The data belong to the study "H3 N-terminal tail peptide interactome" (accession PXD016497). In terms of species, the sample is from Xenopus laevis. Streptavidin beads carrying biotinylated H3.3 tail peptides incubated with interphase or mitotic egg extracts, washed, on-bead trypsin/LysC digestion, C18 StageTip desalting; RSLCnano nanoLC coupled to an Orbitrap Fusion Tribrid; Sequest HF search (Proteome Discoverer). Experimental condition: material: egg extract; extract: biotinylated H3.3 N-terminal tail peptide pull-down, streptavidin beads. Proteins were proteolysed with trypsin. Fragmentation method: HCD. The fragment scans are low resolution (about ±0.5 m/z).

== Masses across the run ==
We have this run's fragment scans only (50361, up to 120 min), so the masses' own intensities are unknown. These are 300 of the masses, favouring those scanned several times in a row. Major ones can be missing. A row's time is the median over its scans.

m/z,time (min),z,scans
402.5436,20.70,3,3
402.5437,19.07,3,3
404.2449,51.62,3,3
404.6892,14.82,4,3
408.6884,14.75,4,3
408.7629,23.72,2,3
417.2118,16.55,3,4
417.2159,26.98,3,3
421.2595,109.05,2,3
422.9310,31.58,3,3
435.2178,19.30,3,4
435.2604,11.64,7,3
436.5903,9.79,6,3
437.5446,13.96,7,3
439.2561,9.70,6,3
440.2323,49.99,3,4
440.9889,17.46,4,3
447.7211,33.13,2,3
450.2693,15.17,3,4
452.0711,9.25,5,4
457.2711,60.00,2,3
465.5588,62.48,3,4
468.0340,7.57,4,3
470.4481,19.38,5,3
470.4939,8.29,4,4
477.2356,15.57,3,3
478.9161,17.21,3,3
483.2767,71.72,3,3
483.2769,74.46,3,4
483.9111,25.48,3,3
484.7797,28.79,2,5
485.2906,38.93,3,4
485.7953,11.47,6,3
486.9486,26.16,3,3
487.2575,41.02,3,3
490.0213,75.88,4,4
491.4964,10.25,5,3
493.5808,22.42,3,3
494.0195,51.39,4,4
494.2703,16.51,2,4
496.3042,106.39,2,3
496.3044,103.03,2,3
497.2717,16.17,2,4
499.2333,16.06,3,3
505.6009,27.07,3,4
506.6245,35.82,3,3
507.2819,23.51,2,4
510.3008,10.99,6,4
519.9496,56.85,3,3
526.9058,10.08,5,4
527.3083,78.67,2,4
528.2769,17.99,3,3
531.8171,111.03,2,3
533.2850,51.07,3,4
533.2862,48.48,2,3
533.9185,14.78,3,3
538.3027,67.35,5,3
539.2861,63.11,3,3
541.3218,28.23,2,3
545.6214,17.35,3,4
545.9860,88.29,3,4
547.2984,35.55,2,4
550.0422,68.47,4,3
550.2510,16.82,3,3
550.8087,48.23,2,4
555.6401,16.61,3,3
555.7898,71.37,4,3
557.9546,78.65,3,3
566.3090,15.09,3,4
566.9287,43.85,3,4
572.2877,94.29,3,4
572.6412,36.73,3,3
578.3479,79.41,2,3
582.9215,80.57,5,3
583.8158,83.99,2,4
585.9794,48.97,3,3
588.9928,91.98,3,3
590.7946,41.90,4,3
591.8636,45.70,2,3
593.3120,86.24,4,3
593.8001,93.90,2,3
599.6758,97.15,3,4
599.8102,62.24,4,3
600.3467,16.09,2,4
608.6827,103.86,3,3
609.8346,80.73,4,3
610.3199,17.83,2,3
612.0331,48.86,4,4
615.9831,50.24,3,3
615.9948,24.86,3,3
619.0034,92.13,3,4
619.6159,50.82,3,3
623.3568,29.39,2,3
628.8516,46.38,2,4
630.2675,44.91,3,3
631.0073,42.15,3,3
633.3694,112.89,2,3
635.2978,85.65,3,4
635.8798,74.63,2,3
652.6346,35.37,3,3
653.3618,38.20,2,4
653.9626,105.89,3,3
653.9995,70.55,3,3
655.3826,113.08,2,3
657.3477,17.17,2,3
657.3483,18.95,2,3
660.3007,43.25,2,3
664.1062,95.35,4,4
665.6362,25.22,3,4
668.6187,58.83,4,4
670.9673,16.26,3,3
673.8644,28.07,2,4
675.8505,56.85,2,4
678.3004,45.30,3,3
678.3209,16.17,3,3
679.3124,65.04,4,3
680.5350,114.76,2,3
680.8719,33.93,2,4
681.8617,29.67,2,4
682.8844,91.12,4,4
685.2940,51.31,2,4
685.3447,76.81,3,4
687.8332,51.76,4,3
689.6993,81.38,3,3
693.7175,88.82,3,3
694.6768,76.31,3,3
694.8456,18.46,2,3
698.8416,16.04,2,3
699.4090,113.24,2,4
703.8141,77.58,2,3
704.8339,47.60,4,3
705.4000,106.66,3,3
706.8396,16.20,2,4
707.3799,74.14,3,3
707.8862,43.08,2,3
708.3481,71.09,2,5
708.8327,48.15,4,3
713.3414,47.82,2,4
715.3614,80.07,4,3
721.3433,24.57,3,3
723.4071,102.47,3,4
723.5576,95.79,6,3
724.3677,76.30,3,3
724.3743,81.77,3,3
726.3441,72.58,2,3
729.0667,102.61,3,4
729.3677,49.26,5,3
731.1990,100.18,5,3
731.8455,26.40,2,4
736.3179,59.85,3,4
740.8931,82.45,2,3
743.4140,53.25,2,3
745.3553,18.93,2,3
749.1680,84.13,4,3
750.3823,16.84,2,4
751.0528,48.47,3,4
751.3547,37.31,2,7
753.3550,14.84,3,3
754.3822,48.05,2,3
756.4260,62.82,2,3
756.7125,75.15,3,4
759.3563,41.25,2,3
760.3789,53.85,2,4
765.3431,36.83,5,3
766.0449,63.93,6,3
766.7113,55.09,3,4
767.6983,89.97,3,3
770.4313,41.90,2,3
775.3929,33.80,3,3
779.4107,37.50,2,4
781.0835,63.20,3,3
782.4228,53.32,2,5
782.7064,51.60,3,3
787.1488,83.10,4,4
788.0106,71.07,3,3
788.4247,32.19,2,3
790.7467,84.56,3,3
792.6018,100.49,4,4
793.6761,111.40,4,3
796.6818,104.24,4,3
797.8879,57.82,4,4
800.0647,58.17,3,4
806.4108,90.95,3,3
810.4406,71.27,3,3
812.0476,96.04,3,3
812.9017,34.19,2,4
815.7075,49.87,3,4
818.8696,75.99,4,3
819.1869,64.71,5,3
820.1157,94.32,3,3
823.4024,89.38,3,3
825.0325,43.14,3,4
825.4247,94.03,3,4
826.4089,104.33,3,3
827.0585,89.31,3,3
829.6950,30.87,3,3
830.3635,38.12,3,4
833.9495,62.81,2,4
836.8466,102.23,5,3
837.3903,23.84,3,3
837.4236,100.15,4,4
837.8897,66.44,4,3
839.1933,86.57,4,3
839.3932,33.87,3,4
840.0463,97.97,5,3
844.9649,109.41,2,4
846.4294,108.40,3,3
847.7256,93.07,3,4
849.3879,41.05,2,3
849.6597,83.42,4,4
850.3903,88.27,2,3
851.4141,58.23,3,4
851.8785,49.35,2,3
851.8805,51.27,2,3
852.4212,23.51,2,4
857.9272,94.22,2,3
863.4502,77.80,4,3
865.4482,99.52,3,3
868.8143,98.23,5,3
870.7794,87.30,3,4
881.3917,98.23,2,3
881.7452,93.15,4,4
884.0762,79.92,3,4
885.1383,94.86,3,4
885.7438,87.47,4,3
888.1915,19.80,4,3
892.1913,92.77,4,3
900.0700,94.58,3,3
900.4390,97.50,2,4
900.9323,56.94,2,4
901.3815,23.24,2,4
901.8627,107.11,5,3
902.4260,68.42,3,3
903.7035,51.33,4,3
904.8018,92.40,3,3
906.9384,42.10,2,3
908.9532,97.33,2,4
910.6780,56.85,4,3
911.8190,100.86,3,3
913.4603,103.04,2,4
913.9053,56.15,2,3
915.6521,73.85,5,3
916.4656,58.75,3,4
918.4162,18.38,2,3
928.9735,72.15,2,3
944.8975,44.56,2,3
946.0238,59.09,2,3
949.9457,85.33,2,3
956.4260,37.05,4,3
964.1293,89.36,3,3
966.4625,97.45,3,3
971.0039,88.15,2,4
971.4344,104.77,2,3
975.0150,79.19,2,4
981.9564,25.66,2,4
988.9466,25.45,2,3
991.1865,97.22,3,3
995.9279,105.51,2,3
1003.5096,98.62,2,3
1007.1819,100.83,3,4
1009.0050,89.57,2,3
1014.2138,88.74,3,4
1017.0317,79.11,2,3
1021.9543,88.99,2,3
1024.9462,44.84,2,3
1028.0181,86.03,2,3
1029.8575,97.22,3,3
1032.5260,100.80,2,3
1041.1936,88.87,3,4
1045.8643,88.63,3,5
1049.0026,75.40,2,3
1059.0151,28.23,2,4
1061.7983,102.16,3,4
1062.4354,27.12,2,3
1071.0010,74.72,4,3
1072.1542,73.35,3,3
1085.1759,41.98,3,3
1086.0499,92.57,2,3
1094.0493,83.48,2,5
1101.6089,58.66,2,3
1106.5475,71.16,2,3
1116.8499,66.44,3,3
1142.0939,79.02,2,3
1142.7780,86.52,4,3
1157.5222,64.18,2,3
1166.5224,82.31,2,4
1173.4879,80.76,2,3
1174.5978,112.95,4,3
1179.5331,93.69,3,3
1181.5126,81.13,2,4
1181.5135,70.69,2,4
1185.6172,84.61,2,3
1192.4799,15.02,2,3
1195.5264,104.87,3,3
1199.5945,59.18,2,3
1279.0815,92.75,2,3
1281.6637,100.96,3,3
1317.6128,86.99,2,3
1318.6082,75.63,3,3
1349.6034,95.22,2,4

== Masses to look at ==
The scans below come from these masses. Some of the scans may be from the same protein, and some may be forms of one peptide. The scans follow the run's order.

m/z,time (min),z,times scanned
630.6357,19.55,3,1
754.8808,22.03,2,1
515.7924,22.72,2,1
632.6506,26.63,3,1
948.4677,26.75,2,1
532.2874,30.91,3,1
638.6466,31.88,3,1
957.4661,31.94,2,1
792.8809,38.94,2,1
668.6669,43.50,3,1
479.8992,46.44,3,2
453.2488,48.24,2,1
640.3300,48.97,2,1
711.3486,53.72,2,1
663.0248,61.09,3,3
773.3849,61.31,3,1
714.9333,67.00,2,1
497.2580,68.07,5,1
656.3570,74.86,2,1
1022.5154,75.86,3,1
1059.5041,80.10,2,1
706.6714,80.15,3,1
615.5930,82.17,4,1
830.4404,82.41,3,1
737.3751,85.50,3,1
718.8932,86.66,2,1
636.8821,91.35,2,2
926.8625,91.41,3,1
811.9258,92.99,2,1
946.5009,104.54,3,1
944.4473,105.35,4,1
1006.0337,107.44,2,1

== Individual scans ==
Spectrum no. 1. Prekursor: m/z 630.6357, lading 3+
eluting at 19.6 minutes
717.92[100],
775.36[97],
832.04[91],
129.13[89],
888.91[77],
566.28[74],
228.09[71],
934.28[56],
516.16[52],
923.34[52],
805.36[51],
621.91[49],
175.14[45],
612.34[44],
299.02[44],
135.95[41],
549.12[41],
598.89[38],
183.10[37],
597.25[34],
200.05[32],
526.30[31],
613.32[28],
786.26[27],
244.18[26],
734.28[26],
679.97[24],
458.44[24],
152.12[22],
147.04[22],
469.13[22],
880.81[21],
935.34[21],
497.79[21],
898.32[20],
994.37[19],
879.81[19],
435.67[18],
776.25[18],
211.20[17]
Best candidate: INLDTSDHAHMEHITR
How sure: confident, 99%
From: ATP-dependent 6-phosphofructokinase (pfkm.S, Q6DD69)
Peak annotations: 175.14 [y1]; 200.05 [a2]; 211.20 [b2-NH3]; 228.09 [b2]; 497.79 [y8++]; 526.30 [y4]; 566.28 [y9++]; 717.92 [y12++]; 775.36 [y13++]; 786.26 [y6]; 832.04 [y14++]; 879.81 [y15-H2O++]; 888.91 [y15++]; 923.34 [y7]; 994.37 [y8]

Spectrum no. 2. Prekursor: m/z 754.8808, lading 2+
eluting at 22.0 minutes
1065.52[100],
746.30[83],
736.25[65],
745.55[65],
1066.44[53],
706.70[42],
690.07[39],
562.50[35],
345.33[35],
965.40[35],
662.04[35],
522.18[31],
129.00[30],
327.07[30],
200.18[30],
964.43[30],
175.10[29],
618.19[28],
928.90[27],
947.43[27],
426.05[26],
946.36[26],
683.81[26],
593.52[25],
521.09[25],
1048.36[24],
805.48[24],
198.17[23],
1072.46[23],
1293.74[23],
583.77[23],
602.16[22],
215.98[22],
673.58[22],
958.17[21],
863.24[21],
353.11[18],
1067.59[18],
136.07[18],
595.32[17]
Best candidate: QSEVTTQTLATSSR
How sure: confident, 99%
From: Sec20 C-terminal domain-containing protein (XELAEV_18017251mg, A0A974HS93)
Peak annotations: 175.10 [y1]; 198.17 [b2-H2O]; 215.98 [b2]; 327.07 [b3-H2O]; 345.33 [b3]; 426.05 [b4-H2O]; 521.09 [y5]; 618.19 [a6]; 745.55 [prec-H2O++]; 863.24 [y8]; 946.36 [y9-H2O]; 947.43 [y9-NH3]; 964.43 [y9]; 1048.36 [y10-NH3]; 1065.52 [y10]; 1066.44 [y10 M+1]; 1293.74 [y12]

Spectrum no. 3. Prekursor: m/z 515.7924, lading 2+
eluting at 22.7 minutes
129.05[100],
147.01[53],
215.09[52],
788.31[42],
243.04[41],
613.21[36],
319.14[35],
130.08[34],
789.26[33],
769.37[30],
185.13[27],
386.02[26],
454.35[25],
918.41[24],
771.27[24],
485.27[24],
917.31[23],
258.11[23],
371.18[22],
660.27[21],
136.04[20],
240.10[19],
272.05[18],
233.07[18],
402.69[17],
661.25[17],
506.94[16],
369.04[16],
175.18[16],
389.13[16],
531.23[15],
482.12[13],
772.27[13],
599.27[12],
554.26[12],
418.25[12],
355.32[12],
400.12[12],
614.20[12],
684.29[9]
Best candidate: IEQELVTAK
How sure: confident, 99%
From: Charged multivesicular body protein 4b (chmp4b, Q5XGW6)
Peak annotations: 129.05 [y1-H2O]; 147.01 [y1]; 215.09 [a2]; 243.04 [b2]; 319.14 [y3]; 371.18 [b3]; 400.12 [y4-H2O]; 418.25 [y4]; 482.12 [b4-H2O]; 506.94 [prec-H2O++]; 531.23 [y5]; 613.21 [b5]; 614.20 [b5 M+1]; 660.27 [y6]; 684.29 [a6]; 788.31 [y7]; 917.31 [y8]

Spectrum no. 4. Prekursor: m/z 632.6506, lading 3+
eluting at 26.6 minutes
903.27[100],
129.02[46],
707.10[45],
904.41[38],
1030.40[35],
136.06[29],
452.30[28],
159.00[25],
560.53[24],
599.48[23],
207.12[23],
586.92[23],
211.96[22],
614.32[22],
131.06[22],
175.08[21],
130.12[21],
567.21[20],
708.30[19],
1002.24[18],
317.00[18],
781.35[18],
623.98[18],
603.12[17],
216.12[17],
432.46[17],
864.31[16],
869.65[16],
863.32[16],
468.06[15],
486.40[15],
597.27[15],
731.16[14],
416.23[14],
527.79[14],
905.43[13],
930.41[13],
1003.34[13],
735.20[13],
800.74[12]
Best candidate: ASASNFTSKVPVTNDETK
How sure: probable, 90%
From: a variant or close relative of Nuclear pore complex protein Nup153 (ranbp2.L, A0A8J1MB46)
Peak annotations: 129.02 [y1-H2O]; 131.06 [a2]; 159.00 [b2]; 211.96 [b3-H2O]; 216.12 [b5++]; 317.00 [b4]; 452.30 [y8++]; 707.10 [y6]; 708.30 [y6 M+1]; 781.35 [y14-H2O++]; 869.65 [y16++]; 903.27 [y8]; 904.41 [y8 M+1]; 1002.24 [y9]; 1003.34 [y9 M+1]

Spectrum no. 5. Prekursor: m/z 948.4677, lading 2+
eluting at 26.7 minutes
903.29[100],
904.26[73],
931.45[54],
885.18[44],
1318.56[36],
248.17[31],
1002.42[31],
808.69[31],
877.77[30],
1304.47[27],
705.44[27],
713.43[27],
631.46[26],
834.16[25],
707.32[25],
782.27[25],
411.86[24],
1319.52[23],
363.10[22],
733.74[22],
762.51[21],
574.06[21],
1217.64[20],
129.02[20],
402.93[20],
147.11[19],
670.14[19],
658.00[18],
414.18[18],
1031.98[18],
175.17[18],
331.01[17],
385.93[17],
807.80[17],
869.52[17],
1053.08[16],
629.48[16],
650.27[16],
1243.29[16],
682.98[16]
The same neutral mass as scan 4, in a different charge state and at about the same time. Recurring here: that scan's y6, y8, y9 and y16++.
Best candidate: ASASNFTSKVPVTNDETK
How sure: confident, 99%
From: a variant or close relative of Nuclear pore complex protein Nup153 (ranbp2.L, A0A8J1MB46)
Peak annotations: 129.02 [y1-H2O]; 147.11 [y1]; 248.17 [y2]; 414.18 [b5-NH3]; 707.32 [y6]; 733.74 [y13++]; 834.16 [y15++]; 869.52 [y16++]; 903.29 [y8]; 904.26 [y8 M+1]; 1002.42 [y9]; 1217.64 [y11]; 1318.56 [y12]; 1319.52 [y12 M+1]

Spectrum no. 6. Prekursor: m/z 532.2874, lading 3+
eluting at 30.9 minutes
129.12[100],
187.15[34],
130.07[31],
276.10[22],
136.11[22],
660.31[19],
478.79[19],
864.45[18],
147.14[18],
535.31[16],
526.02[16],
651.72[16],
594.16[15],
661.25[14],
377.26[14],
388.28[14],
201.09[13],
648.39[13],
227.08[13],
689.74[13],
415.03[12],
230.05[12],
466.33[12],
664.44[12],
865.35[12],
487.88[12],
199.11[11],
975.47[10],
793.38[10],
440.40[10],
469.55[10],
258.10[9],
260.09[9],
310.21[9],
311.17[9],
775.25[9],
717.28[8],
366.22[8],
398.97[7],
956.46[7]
Best candidate: FKTPEQAEEFKIK
How sure: confident, 99%
From: Nuclear pore complex protein Nup153 (ranbp2.L, A0A8J1MB46)
Peak annotations: 129.12 [y1-H2O]; 147.14 [y1]; 258.10 [b2-H2O]; 260.09 [y2]; 276.10 [b2]; 366.22 [b6++]; 377.26 [b3]; 388.28 [y3]; 466.33 [b8++]; 487.88 [y8-H2O++]; 535.31 [y4]; 660.31 [y11++]; 664.44 [y5]; 793.38 [y6]; 864.45 [y7]; 865.35 [y7 M+1]; 975.47 [y8-NH3]

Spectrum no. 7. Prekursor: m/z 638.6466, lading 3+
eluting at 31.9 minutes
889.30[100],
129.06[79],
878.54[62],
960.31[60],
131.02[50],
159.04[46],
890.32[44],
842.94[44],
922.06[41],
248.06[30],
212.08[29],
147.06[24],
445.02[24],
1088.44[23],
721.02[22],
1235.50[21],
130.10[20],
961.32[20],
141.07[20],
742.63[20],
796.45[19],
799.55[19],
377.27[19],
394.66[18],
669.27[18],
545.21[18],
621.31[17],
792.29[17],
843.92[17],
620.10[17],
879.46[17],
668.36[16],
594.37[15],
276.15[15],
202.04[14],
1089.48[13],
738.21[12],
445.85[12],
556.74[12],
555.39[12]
Best candidate: ASASNFTFKAPATNEETK
How sure: confident, 99%
From: Nuclear pore complex protein Nup153 (ranbp2.L, A0A8J1MB46)
Peak annotations: 129.06 [y1-H2O]; 131.02 [a2]; 147.06 [y1]; 159.04 [b2]; 202.04 [a3]; 212.08 [b3-H2O]; 248.06 [y2]; 445.02 [y8++]; 545.21 [y10++]; 620.10 [y5]; 669.27 [y12++]; 742.63 [y13++]; 792.29 [y7]; 799.55 [y14++]; 842.94 [y15++]; 878.54 [y16++]; 889.30 [y8]; 890.32 [y8 M+1]; 922.06 [y17++]; 960.31 [y9]; 961.32 [y9 M+1]; 1088.44 [y10]; 1089.48 [y10 M+1]; 1235.50 [y11]

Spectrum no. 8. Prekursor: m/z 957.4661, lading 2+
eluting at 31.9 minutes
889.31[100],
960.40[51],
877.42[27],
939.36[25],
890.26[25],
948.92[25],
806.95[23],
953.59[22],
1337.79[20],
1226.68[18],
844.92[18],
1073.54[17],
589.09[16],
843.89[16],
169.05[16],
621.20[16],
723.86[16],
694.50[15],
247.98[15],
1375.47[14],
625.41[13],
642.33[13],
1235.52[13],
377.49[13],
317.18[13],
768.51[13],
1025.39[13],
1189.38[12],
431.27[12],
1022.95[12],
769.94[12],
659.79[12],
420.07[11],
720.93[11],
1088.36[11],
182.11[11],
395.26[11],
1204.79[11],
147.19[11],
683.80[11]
Same neutral mass as scan 7, in a different charge state and at about the same time. Shared peaks include scan 7's y1, y2, y8, y9, y10 and y11.
Best candidate: ASASNFTFKAPATNEETK
How sure: confident, 99%
From: Nuclear pore complex protein Nup153 (ranbp2.L, A0A8J1MB46)
Peak annotations: 147.19 [y1]; 247.98 [y2]; 317.18 [b4]; 431.27 [b5]; 889.31 [y8]; 890.26 [y8 M+1]; 960.40 [y9]; 1025.39 [b10]; 1088.36 [y10]; 1235.52 [y11]

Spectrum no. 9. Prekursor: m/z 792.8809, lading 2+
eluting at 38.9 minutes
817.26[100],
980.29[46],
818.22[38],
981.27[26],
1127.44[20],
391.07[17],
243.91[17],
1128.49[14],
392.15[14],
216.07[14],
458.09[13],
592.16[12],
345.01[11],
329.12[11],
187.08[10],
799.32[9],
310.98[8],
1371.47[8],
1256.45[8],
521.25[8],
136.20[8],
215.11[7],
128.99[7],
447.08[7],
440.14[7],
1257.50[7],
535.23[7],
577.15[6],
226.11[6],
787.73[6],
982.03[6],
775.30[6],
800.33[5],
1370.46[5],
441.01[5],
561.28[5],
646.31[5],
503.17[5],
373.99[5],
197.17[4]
Best candidate: LTNEFYPQAEGSTK
How sure: confident, 99%
From: Eukaryotic translation initiation factor 3 subunit B (eif3b, Q569Z1)
Peak annotations: 128.99 [y1-H2O]; 187.08 [a2]; 197.17 [b2-H2O]; 215.11 [b2]; 310.98 [b3-H2O]; 329.12 [b3]; 392.15 [y4]; 440.14 [b4-H2O]; 458.09 [b4]; 503.17 [y5-H2O]; 521.25 [y5]; 577.15 [a5]; 592.16 [y6]; 799.32 [y8-H2O]; 817.26 [y8]; 818.22 [y8 M+1]; 980.29 [y9]; 981.27 [y9 M+1]; 1127.44 [y10]; 1128.49 [y10 M+1]; 1256.45 [y11]; 1257.50 [y11 M+1]; 1370.46 [y12]

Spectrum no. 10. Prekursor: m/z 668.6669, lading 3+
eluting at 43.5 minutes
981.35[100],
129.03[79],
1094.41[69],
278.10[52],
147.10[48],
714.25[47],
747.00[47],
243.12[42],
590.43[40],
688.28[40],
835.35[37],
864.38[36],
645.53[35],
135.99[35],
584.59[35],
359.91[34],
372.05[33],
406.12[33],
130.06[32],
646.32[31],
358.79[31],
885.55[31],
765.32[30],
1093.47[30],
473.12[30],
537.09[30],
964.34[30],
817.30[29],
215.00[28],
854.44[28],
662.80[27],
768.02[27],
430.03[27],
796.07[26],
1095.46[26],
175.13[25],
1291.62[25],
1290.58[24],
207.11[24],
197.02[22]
Best candidate: SFHTQLPVLSESERDMK
How sure: confident, 99%
From: Nucleoporin 88kDa L homeolog (nup88.L, Q4KLQ6)
Peak annotations: 129.03 [y1-H2O]; 147.10 [y1]; 197.02 [y3++]; 207.11 [a2]; 278.10 [y2]; 372.05 [b3]; 406.12 [b7++]; 473.12 [b4]; 645.53 [y11++]; 662.80 [prec-H2O+++]; 714.25 [b6]; 765.32 [y6]; 817.30 [y14++]; 864.38 [b15++]; 885.55 [y15++]; 964.34 [y8-NH3]; 981.35 [y8]; 1094.41 [y9]; 1095.46 [y9 M+1]; 1290.58 [y11]

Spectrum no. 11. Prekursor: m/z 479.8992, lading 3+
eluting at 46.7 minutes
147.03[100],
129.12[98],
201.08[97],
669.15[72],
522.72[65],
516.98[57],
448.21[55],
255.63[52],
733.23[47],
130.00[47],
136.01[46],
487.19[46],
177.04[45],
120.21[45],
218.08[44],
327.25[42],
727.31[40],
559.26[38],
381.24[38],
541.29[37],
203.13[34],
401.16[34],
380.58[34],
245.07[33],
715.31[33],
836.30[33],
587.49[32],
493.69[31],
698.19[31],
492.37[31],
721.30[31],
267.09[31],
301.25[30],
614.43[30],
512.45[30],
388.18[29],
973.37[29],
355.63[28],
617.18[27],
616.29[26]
Best candidate: M[Oxidation]FAVHDGFEGLAK
How sure: confident, 99%
From: ATP-dependent 6-phosphofructokinase (pfkm.S, Q6DD69)
Peak annotations: 120.21 [immonium F]; 129.12 [y1-H2O]; 147.03 [y1]; 218.08 [y2]; 267.09 [a2]; 388.18 [y4]; 487.19 [y9++]; 721.30 [y7]; 836.30 [y8]; 973.37 [y9]

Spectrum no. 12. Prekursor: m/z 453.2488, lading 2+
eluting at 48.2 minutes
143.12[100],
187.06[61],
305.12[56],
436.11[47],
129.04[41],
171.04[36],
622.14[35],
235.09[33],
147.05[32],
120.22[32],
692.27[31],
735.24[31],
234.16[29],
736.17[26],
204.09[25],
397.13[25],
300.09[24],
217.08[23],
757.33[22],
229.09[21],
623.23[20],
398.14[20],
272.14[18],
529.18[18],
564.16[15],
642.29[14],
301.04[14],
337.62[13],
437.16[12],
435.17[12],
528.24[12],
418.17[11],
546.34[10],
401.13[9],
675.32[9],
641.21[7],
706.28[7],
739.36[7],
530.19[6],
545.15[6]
Best candidate: AVLWMTGK
How sure: confident, 99%
From: ATP-dependent 6-phosphofructokinase (pfkm.S, Q6DD69)
Peak annotations: 129.04 [y1-H2O]; 143.12 [a2]; 147.05 [y1]; 171.04 [b2]; 187.06 [y2-NH3]; 204.09 [y2]; 305.12 [y3]; 418.17 [y4-H2O or y7++]; 436.11 [y4]; 437.16 [y4 M+1]; 622.14 [y5]; 735.24 [y6]

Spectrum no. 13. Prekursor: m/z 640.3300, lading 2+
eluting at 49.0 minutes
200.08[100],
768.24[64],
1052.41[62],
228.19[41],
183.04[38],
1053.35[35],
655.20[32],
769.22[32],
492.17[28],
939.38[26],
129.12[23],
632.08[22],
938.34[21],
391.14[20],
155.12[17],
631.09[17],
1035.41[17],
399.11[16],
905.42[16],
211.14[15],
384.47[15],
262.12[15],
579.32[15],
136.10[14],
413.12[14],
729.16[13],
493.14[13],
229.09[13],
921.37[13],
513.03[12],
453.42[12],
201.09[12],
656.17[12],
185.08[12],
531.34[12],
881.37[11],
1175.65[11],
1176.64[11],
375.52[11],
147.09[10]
Best candidate: NLNGILYTEDK
How sure: confident, 99%
From: Nuclear pore complex protein Nup153 (ranbp2.L, A0A8J1MB46)
Peak annotations: 136.10 [immonium Y]; 147.09 [y1]; 200.08 [a2]; 211.14 [b2-NH3]; 228.19 [b2]; 262.12 [y2]; 391.14 [y3]; 399.11 [b4]; 492.17 [y4]; 493.14 [y4 M+1]; 631.09 [prec-H2O++]; 655.20 [y5]; 656.17 [y5 M+1]; 768.24 [y6]; 769.22 [y6 M+1]; 881.37 [y7]; 921.37 [y8-NH3]; 938.34 [y8]; 1035.41 [y9-NH3]; 1052.41 [y9]; 1053.35 [y9 M+1]

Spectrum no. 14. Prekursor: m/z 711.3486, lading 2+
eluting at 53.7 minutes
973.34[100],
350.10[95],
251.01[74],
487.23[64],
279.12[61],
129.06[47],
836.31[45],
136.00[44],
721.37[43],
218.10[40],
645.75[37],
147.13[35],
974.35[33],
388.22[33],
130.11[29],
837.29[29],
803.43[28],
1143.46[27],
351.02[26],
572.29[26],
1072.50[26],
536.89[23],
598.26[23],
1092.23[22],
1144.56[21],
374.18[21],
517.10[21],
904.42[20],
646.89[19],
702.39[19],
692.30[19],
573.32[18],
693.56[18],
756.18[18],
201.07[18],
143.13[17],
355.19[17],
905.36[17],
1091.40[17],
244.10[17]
Compared with scan 11, this peptide measures about 15.99 Da lighter. Shared peaks include that scan's y1, y2, y4, y7, y8, y9 and y9++.
Best candidate: MFAVHDGFEGLAK
How sure: confident, 99%
From: ATP-dependent 6-phosphofructokinase (pfkm.S, Q6DD69)
Peak annotations: 129.06 [y1-H2O]; 147.13 [y1]; 201.07 [y2-NH3]; 218.10 [y2]; 251.01 [a2]; 279.12 [b2]; 350.10 [b3]; 351.02 [b3 M+1]; 388.22 [y4]; 487.23 [y9++]; 536.89 [y10++]; 572.29 [y11++]; 645.75 [y12++]; 702.39 [prec-H2O++]; 721.37 [y7]; 836.31 [y8]; 837.29 [y8 M+1]; 905.36 [b8]; 973.34 [y9]; 974.35 [y9 M+1]; 1072.50 [y10]; 1091.40 [b10]; 1143.46 [y11]; 1144.56 [y11 M+1]

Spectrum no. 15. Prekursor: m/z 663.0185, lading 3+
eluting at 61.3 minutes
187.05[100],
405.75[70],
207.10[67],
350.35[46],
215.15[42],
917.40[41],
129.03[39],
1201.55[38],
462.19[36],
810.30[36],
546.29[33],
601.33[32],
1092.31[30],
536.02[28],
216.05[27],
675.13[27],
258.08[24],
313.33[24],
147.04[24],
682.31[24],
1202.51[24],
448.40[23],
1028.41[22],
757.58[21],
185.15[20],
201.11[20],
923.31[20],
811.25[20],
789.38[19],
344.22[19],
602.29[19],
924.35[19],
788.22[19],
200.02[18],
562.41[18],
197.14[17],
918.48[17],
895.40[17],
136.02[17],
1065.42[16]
Best candidate: AHRFLGQLFEIEGNVEK
How sure: confident, 99%
From: Nuclear pore complex protein Nup153 (ranbp2.L, A0A8J1MB46)
Peak annotations: 129.03 [y1-H2O]; 147.04 [y1]; 258.08 [y2-H2O]; 313.33 [b5++]; 405.75 [b7++]; 462.19 [b8++]; 536.02 [b9++]; 546.29 [y5]; 675.13 [y6]; 682.31 [b6]; 788.22 [y7]; 810.30 [b7]; 811.25 [b7 M+1]; 917.40 [y8]; 918.48 [y8 M+1]

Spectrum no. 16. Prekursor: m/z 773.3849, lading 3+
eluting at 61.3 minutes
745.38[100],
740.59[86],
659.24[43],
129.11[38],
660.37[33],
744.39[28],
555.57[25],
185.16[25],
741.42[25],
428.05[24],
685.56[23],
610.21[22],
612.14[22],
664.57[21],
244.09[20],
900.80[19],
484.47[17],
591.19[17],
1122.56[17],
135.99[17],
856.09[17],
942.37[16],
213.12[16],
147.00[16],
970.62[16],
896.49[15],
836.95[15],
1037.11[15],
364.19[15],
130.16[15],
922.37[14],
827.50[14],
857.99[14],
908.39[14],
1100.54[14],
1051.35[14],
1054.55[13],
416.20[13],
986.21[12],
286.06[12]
Best candidate: KAEEIENDGLPAEEQEYLLK
How sure: probable, 90%
From: a variant or close relative of Nuclear pore complex protein Nup153 (ranbp2.L, A0A8J1MB46)
Peak annotations: 129.11 [y1-H2O]; 135.99 [immonium Y]; 147.00 [y1]; 286.06 [b5++]; 610.21 [y10++]; 827.50 [b15++]; 922.37 [y7]; 1051.35 [y8 or y18-H2O++]; 1122.56 [y9]

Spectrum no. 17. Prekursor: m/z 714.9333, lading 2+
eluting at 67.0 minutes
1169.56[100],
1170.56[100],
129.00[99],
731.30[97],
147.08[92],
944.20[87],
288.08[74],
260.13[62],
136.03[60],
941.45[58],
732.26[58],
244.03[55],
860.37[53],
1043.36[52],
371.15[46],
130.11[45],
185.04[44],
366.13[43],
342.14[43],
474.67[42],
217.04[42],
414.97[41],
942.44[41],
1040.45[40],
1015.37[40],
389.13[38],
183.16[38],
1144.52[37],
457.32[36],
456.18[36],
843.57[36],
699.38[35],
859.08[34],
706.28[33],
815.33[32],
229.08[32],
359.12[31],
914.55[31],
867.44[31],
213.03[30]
Best candidate: RSLVFQPLVELK
How sure: confident, 99%
From: ATP-dependent 6-phosphofructokinase (pfkm.S, Q6DD69)
Peak annotations: 129.00 [a1]; 147.08 [y1]; 244.03 [b2]; 260.13 [y2]; 389.13 [y3]; 456.18 [b4]; 731.30 [b6]; 732.26 [b6 M+1]; 941.45 [b8]; 942.44 [b8 M+1]; 1040.45 [b9]; 1169.56 [b10]

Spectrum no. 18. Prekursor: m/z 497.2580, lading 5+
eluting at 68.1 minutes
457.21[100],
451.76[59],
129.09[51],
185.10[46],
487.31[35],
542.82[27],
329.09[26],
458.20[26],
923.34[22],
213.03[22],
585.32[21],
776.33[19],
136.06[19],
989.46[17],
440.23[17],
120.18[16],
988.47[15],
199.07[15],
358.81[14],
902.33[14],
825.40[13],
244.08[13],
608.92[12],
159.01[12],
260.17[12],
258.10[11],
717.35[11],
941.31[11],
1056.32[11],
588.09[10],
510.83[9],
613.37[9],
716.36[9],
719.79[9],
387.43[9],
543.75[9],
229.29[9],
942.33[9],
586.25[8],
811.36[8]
Best candidate: VLIDVREYFMDQAGEMKPGRK
How sure: confident, 99%
From: Activated RNA polymerase II transcriptional coactivator p15 (sub1.S, A0A1L8HRX1)
Peak annotations: 129.09 [y1-H2O]; 136.06 [immonium Y]; 185.10 [a2]; 213.03 [b2]; 229.29 [y4++]; 358.81 [y6++]; 440.23 [y4-NH3]; 451.76 [y8++]; 457.21 [y4]; 458.20 [y4 M+1]; 487.31 [y9++]; 585.32 [y5]; 586.25 [y5 M+1]; 608.92 [y11++]; 716.36 [y6]; 719.79 [y18+++]; 811.36 [b14-NH3++]; 825.40 [b7]; 902.33 [y8]; 988.47 [b8]

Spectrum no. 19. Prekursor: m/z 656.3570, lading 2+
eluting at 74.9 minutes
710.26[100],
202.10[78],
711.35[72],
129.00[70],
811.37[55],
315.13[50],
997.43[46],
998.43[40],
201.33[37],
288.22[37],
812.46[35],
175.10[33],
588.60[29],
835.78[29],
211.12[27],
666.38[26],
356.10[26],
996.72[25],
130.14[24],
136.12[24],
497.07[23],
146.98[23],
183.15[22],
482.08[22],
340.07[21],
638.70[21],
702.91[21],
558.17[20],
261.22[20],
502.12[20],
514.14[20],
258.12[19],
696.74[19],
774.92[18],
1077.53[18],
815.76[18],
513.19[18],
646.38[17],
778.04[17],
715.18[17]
Best candidate: SNIWTPVPELR
How sure: confident, 99%
From: Influenza virus NS1A-binding protein homolog (ivns1abp, Q6DFU2)
Peak annotations: 175.10 [y1]; 202.10 [b2]; 288.22 [y2]; 315.13 [b3]; 514.14 [y4]; 710.26 [y6]; 811.37 [y7]; 812.46 [y7 M+1]; 997.43 [y8]

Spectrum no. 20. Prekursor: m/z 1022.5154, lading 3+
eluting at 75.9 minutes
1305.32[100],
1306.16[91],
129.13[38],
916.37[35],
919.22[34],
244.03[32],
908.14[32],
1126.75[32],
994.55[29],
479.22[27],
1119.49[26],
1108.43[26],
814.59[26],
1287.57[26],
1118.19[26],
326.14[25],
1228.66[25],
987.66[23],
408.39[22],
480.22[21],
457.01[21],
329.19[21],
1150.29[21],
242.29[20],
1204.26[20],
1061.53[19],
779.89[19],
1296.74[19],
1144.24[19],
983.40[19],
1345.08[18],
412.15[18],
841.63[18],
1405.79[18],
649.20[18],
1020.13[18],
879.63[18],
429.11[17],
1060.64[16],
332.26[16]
Best candidate: AGISQPNIASSGFTNNTSAQGDNLAAVFGKK
How sure: probable, 90%
From: Nuclear pore complex protein Nup153 (ranbp2.L, A0A8J1MB46)
Peak annotations: 129.13 [b2]; 242.29 [b3]; 329.19 [b4]; 332.26 [y3]; 457.01 [b5]; 479.22 [y4]; 649.20 [y6]; 1119.49 [y11]; 1305.32 [y26++]; 1405.79 [y14]

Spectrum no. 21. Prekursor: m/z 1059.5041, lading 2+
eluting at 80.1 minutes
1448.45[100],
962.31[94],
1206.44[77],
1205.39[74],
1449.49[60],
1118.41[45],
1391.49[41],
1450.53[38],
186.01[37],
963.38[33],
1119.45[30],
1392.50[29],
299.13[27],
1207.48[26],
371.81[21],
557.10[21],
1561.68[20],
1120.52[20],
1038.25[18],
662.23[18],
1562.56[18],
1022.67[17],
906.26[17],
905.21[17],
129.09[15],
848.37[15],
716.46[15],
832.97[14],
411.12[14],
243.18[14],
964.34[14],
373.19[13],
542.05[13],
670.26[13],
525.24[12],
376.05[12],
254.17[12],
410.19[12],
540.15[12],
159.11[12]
Best candidate: GQIEEIGWSGVGGWTGQGGSR
How sure: confident, 99%
From: ATP-dependent 6-phosphofructokinase (pfkm.S, Q6DD69)
Peak annotations: 159.11 [immonium W]; 186.01 [b2]; 299.13 [b3]; 376.05 [y4]; 410.19 [b4-H2O]; 411.12 [b4-NH3]; 540.15 [b5-NH3]; 557.10 [b5]; 662.23 [y7]; 670.26 [b6]; 848.37 [y8]; 905.21 [y9]; 962.31 [y10]; 963.38 [y10 M+1]; 1118.41 [y12]; 1119.45 [y12 M+1]; 1205.39 [y13]; 1391.49 [y14]; 1392.50 [y14 M+1]; 1448.45 [y15]; 1449.49 [y15 M+1]; 1561.68 [y16]; 1562.56 [y16 M+1]

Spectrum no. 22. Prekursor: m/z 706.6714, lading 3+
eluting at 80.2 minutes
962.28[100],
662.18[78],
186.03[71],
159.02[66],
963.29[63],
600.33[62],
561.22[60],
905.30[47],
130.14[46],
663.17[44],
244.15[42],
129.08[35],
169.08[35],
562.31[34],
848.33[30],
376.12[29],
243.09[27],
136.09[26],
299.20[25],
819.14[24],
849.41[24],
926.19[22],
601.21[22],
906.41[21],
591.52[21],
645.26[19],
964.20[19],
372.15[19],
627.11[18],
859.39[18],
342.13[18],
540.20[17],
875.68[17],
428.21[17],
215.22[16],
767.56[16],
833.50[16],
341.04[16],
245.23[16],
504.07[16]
The same neutral mass as scan 21, at another charge and at about the same time. Shared peaks include that scan's b2, b3, y4, y7, y8, y9 and y10.
Best candidate: GQIEEIGWSGVGGWTGQGGSR
How sure: confident, 99%
From: ATP-dependent 6-phosphofructokinase (pfkm.S, Q6DD69)
Peak annotations: 159.02 [immonium W]; 186.03 [b2]; 299.20 [b3]; 376.12 [y4]; 428.21 [b4]; 504.07 [y5]; 540.20 [b5-NH3]; 561.22 [y6]; 645.26 [y7-NH3]; 662.18 [y7]; 663.17 [y7 M+1]; 848.33 [y8]; 905.30 [y9]; 906.41 [y9 M+1]; 962.28 [y10]; 963.29 [y10 M+1]

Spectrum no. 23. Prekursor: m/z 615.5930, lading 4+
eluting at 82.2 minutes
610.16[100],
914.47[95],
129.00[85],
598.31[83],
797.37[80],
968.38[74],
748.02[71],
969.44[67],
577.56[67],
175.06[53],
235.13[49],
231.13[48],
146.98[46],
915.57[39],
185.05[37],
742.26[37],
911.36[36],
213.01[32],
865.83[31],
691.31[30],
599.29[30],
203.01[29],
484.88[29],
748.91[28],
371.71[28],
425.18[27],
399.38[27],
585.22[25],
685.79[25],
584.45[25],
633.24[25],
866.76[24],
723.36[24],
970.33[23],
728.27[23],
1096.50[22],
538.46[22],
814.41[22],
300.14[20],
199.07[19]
Best candidate: SSTEILPHVLADVKGPFEIHIR isolated at M+1
How sure: confident, 99%
From: a variant or close relative of Nucleoporin 88kDa L homeolog (nup88.L, Q4KLQ6)
Peak annotations: 146.98 [a2]; 175.06 [y1 or b2]; 203.01 [b4++]; 213.01 [y3++]; 425.18 [y3]; 484.88 [y8++]; 538.46 [y4]; 598.31 [b17+++ or y10++]; 610.16 [y16+++]; 685.79 [y18+++]; 691.31 [y12++]; 728.27 [b7]; 748.02 [y13++]; 797.37 [y14++]; 814.41 [y6]; 865.83 [y15++]; 911.36 [y7]; 914.47 [y16++]; 968.38 [y8]; 1096.50 [y9]

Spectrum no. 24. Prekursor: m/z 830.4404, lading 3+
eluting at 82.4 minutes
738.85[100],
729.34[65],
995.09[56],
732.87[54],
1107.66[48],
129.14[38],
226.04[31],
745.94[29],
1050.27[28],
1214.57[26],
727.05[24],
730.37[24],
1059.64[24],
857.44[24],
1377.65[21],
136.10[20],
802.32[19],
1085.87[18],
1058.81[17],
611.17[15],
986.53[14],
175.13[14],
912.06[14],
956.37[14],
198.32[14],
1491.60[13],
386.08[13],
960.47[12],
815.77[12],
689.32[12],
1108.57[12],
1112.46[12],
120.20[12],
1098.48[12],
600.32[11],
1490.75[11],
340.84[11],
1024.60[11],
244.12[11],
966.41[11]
Best candidate: AGFPQGTNLILYEEVKPNLTER
How sure: confident, 99%
From: Ubiquitin carboxyl-terminal hydrolase 7 (usp7.L, A0A8J0TWX8)
Peak annotations: 120.20 [immonium F]; 129.14 [b2]; 136.10 [immonium Y]; 175.13 [y1]; 611.17 [y15+++]; 689.32 [y11++]; 729.34 [y6]; 730.37 [y6 M+1]; 732.87 [y19-H2O+++]; 738.85 [y19+++]; 745.94 [y12++]; 802.32 [y13++]; 857.44 [y7]; 956.37 [y8]; 966.41 [y16++]; 995.09 [y17++]; 1107.66 [y19++]; 1112.46 [b11]; 1214.57 [y10]; 1377.65 [y11]; 1490.75 [y12]; 1491.60 [y12 M+1]

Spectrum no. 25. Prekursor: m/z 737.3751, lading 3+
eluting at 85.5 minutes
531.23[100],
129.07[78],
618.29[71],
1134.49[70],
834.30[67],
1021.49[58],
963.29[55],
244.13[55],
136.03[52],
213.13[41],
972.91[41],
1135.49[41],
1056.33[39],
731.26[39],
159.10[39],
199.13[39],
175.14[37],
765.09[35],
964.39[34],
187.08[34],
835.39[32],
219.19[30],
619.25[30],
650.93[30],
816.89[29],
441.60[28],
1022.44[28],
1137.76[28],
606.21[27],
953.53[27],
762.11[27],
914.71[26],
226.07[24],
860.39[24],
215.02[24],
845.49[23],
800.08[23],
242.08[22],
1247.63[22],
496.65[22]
Best candidate: IIGVHQEDELLECLSPATSR
How sure: confident, 99%
From: Ubiquitin carboxyl-terminal hydrolase 7 (usp7.L, A0A8J0TWX8)
Peak annotations: 175.14 [y1]; 199.13 [a2]; 531.23 [y5]; 618.29 [y6]; 619.25 [y6 M+1]; 650.93 [y12-H2O++]; 731.26 [y7]; 834.30 [y8]; 835.39 [y8 M+1]; 914.71 [y16++]; 963.29 [y9]; 964.39 [y9 M+1]; 1021.49 [b9]; 1022.44 [b9 M+1]; 1134.49 [b10]; 1135.49 [b10 M+1]; 1247.63 [b11]

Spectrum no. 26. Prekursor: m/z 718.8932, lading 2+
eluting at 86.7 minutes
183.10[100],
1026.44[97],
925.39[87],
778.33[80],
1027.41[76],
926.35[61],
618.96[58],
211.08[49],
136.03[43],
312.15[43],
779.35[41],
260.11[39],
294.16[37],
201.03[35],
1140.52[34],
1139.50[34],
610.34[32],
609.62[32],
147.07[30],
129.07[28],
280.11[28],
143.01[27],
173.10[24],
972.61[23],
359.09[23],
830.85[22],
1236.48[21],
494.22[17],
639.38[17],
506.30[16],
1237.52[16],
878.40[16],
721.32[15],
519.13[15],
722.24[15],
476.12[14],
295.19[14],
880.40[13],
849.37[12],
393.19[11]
Best candidate: EAPLTFGSQFVLK
How sure: confident, 99%
From: a variant or close relative of Nuclear pore complex protein Nup153 (ranbp2.L, A0A8J1MB46)
Peak annotations: 129.07 [y1-H2O]; 147.07 [y1]; 173.10 [a2]; 201.03 [b2]; 260.11 [y2]; 280.11 [b3-H2O]; 359.09 [y3]; 393.19 [b4-H2O]; 494.22 [b5-H2O]; 506.30 [y4]; 618.96 [y11++]; 721.32 [y6]; 778.33 [y7]; 779.35 [y7 M+1]; 925.39 [y8]; 926.35 [y8 M+1]; 1026.44 [y9]; 1027.41 [y9 M+1]; 1139.50 [y10]; 1236.48 [y11]; 1237.52 [y11 M+1]

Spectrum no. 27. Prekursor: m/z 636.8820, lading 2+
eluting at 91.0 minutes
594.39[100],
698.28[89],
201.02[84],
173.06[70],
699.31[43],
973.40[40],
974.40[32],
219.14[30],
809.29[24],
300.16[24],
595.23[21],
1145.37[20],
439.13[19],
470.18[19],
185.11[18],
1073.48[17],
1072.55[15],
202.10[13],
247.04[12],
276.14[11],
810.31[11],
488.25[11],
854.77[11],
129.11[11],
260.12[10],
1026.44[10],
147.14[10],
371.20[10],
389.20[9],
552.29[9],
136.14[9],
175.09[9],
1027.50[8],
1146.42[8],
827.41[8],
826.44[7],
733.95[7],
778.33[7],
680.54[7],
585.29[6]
Relative to scan 17, the neutral mass is about 156.10 Da lighter. Recurring here: scan 17's y1, y2 and y3. Shifted by that mass: that scan's b4 to 300.16 (b3 here).
Best candidate: SLVFQPLVELK
How sure: confident, 99%
From: ATP-dependent 6-phosphofructokinase (pfkm.S, Q6DD69)
Peak annotations: 129.11 [y1-H2O]; 147.14 [y1]; 173.06 [a2]; 201.02 [b2]; 260.12 [y2]; 300.16 [b3]; 371.20 [y3-H2O]; 389.20 [y3]; 470.18 [y4-H2O]; 488.25 [y4]; 680.54 [y6-H2O]; 698.28 [y6]; 699.31 [y6 M+1]; 826.44 [y7]; 973.40 [y8]; 1072.55 [y9]

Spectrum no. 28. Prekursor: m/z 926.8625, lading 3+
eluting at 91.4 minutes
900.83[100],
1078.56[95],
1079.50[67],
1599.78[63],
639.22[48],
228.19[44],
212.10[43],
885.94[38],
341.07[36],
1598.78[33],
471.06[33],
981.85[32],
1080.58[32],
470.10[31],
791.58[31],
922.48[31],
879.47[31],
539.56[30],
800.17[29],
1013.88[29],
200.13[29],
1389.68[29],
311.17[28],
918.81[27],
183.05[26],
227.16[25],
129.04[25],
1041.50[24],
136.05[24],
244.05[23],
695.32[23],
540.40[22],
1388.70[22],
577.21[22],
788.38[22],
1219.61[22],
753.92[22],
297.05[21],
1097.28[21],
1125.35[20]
Best candidate: NLLEVQGPETVPLPNVPAASLPAKPVK
How sure: probable, 90%
From: Charged multivesicular body protein 4b (chmp4b, Q5XGW6)
Peak annotations: 129.04 [y1-H2O]; 200.13 [a2]; 228.19 [b2 or y2-H2O]; 341.07 [b3]; 470.10 [b4]; 471.06 [y4]; 539.56 [y11++]; 639.22 [y6]; 695.32 [y14++]; 800.17 [y16++]; 1013.88 [b20++]; 1041.50 [y21++]; 1078.56 [y11]; 1079.50 [y11 M+1]; 1219.61 [y24++]; 1388.70 [y14]; 1598.78 [y16]

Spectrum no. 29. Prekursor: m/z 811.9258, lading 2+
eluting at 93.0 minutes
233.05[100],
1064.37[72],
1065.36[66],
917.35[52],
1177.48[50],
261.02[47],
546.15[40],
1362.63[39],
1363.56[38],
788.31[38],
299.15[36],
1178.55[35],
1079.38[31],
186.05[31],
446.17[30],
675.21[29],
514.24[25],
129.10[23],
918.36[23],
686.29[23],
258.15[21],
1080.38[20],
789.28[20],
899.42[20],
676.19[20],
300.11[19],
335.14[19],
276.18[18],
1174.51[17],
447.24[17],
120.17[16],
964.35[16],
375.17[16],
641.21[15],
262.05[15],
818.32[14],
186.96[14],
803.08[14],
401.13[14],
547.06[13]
Relative to scan 15, the neutral mass is about 364.20 Da lighter. Shared peaks include scan 15's y5, y6, y7 and y8. Moved by the same mass: scan 15's b7 to 446.17 (b4 here).
Best candidate: FLGQLFEIEGNVEK
How sure: confident, 99%
From: Nuclear pore complex protein Nup153 (ranbp2.L, A0A8J1MB46)
Peak annotations: 233.05 [a2]; 261.02 [b2]; 276.18 [y2]; 375.17 [y3]; 446.17 [b4]; 546.15 [y5]; 547.06 [y5 M+1]; 675.21 [y6]; 788.31 [y7]; 789.28 [y7 M+1]; 803.08 [prec-H2O++]; 818.32 [b7-NH3]; 899.42 [y8-H2O]; 917.35 [y8]; 918.36 [y8 M+1]; 1064.37 [y9]; 1177.48 [y10]; 1178.55 [y10 M+1]; 1362.63 [y12]; 1363.56 [y12 M+1]

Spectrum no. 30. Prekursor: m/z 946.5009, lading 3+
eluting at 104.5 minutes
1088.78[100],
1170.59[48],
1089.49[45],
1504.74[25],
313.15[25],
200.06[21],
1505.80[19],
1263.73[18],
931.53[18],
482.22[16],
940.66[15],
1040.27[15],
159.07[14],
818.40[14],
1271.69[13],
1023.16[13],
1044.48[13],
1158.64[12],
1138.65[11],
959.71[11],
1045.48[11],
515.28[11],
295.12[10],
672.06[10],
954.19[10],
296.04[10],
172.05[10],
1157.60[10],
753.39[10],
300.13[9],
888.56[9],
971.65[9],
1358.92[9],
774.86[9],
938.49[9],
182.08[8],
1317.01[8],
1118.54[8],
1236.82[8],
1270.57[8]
Best candidate: QAIWYPSETQEPHLILLTSDNILR
How sure: confident, 99%
From: Nucleoporin 88kDa L homeolog (nup88.L, Q4KLQ6)
Peak annotations: 159.07 [immonium W]; 172.05 [a2]; 182.08 [b2-H2O]; 200.06 [b2]; 295.12 [b3-H2O]; 313.15 [b3]; 482.22 [b4-NH3]; 515.28 [y4]; 753.39 [y13++]; 818.40 [y7]; 888.56 [b15-H2O++]; 931.53 [y8]; 940.66 [prec-H2O+++]; 954.19 [b16++]; 1040.27 [y18++]; 1044.48 [y9]; 1045.48 [y9 M+1]; 1088.78 [y19++]; 1157.60 [y10]; 1170.59 [y20++]; 1504.74 [y13]; 1505.80 [y13 M+1]

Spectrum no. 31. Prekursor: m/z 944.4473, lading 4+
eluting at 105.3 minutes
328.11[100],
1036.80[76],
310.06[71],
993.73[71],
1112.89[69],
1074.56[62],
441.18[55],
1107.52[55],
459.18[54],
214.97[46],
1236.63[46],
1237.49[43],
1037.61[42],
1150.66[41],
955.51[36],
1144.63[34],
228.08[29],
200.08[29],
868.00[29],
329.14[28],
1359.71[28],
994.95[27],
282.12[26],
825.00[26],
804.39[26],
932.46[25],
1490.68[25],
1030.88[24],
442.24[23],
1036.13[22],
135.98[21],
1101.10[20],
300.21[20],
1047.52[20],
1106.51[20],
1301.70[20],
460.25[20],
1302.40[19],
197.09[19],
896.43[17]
Best candidate: [Acetyl]-ATLLNLEDFDEPETRPDTSYYNTDKTMLPAGSK
How sure: probable, 90%
From: ATP-dependent 6-phosphofructokinase (pfkm.S, Q6DD69)
Peak annotations: 135.98 [immonium Y]; 197.09 [b2-H2O]; 214.97 [b2]; 300.21 [a3]; 310.06 [b3-H2O]; 328.11 [b3]; 441.18 [b4]; 459.18 [y5]; 460.25 [y5 M+1]; 804.39 [y8]; 825.00 [y22+++]; 868.00 [y23+++]; 932.46 [y9]; 993.73 [y26+++]; 1036.80 [y27+++]; 1047.52 [y10]; 1236.63 [y22++]

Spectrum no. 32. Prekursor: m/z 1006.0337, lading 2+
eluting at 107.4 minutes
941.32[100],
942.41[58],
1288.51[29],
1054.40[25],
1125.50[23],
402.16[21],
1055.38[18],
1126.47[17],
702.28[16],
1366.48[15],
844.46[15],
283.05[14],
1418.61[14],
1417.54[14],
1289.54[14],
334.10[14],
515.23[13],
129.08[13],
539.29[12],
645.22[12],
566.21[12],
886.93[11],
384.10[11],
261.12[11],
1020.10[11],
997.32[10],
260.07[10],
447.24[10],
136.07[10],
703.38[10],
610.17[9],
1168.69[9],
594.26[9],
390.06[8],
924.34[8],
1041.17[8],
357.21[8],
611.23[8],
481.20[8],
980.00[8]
Best candidate: GYIFLEYALPAQAQDAIK
How sure: confident, 99%
From: a variant or close relative of Eukaryotic translation initiation factor 3 subunit B (eif3b, Q569Z1)
Peak annotations: 136.07 [immonium Y]; 260.07 [y2]; 334.10 [b3]; 481.20 [b4]; 566.21 [a5]; 594.26 [b5]; 645.22 [y6]; 844.46 [y8]; 886.93 [y16-H2O++]; 924.34 [y9-NH3]; 941.32 [y9]; 942.41 [y9 M+1]; 1054.40 [y10]; 1055.38 [y10 M+1]; 1125.50 [y11]; 1126.47 [y11 M+1]; 1288.51 [y12]; 1289.54 [y12 M+1]; 1366.48 [b12]; 1417.54 [y13]; 1418.61 [y13 M+1]

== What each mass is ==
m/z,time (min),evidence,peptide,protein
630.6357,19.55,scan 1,INLDTSDHAHMEHITR,pfkm.S
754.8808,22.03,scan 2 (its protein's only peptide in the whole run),QSEVTTQTLATSSR,Sec20 C-terminal domain-containing protein (A0A974HS93) (rests on one peptide)
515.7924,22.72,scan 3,IEQELVTAK,chmp4b
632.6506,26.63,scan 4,ASASNFTSKVPVTNDETK,a variant or close relative of ranbp2.L
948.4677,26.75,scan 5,ASASNFTSKVPVTNDETK,a variant or close relative of ranbp2.L
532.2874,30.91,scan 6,FKTPEQAEEFKIK,ranbp2.L
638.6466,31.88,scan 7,ASASNFTFKAPATNEETK,ranbp2.L
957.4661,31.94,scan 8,ASASNFTFKAPATNEETK,ranbp2.L
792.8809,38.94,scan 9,LTNEFYPQAEGSTK,eif3b
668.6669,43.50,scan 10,SFHTQLPVLSESERDMK,nup88.L
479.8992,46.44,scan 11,M[Oxidation]FAVHDGFEGLAK,pfkm.S
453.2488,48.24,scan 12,AVLWMTGK,pfkm.S
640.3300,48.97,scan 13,NLNGILYTEDK,ranbp2.L
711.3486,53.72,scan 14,MFAVHDGFEGLAK,pfkm.S
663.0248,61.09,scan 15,AHRFLGQLFEIEGNVEK,ranbp2.L
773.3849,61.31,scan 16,KAEEIENDGLPAEEQEYLLK,a variant or close relative of ranbp2.L
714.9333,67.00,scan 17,RSLVFQPLVELK,pfkm.S
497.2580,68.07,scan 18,VLIDVREYFMDQAGEMKPGRK,sub1.S
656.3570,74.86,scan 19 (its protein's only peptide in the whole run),SNIWTPVPELR,ivns1abp (rests on one peptide)
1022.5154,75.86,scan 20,AGISQPNIASSGFTNNTSAQGDNLAAVFGKK,ranbp2.L
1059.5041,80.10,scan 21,GQIEEIGWSGVGGWTGQGGSR,pfkm.S
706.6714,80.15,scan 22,GQIEEIGWSGVGGWTGQGGSR,pfkm.S
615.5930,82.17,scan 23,SSTEILPHVLADVKGPFEIHIR isolated at M+1,a variant or close relative of nup88.L
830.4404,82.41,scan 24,AGFPQGTNLILYEEVKPNLTER,usp7.L
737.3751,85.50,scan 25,IIGVHQEDELLECLSPATSR,usp7.L
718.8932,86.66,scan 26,EAPLTFGSQFVLK,a variant or close relative of ranbp2.L
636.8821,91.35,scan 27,SLVFQPLVELK,pfkm.S
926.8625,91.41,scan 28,NLLEVQGPETVPLPNVPAASLPAKPVK,chmp4b
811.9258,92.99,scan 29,FLGQLFEIEGNVEK,ranbp2.L
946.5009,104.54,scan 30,QAIWYPSETQEPHLILLTSDNILR,nup88.L
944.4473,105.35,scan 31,[Acetyl]-ATLLNLEDFDEPETRPDTSYYNTDKTMLPAGSK,pfkm.S
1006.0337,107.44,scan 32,GYIFLEYALPAQAQDAIK,a variant or close relative of eif3b

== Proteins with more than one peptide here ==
- Scans 1, 11, 12, 14, 17, 21, 22, 27 and 31: 7 peptides of ATP-dependent 6-phosphofructokinase (pfkm.S, Q6DD69). These scans cover residues 2-34, 461-494, 711-718, 744-755 and 785-800 of its 808 residues.
- Scans 3 and 28: 2 peptides of Charged multivesicular body protein 4b (chmp4b, Q5XGW6). These scans cover residues 45-53 and 177-203 of its 222 residues.
- Scans 4, 5, 6, 7, 8, 13, 15, 16, 20, 26 and 29: 9 peptides of Nuclear pore complex protein Nup153 (ranbp2.L, A0A8J1MB46) or of its close relatives.
- Scans 9 and 32: 2 peptides of Eukaryotic translation initiation factor 3 subunit B (eif3b, Q569Z1) or of its close relatives.
- Scans 10, 23 and 30: 3 peptides of Nucleoporin 88kDa L homeolog (nup88.L, Q4KLQ6) or of its close relatives.
- Scans 24 and 25: 2 peptides of Ubiquitin carboxyl-terminal hydrolase 7 (usp7.L, A0A8J0TWX8). These scans cover residues 748-769 and 973-992 of its 1126 residues.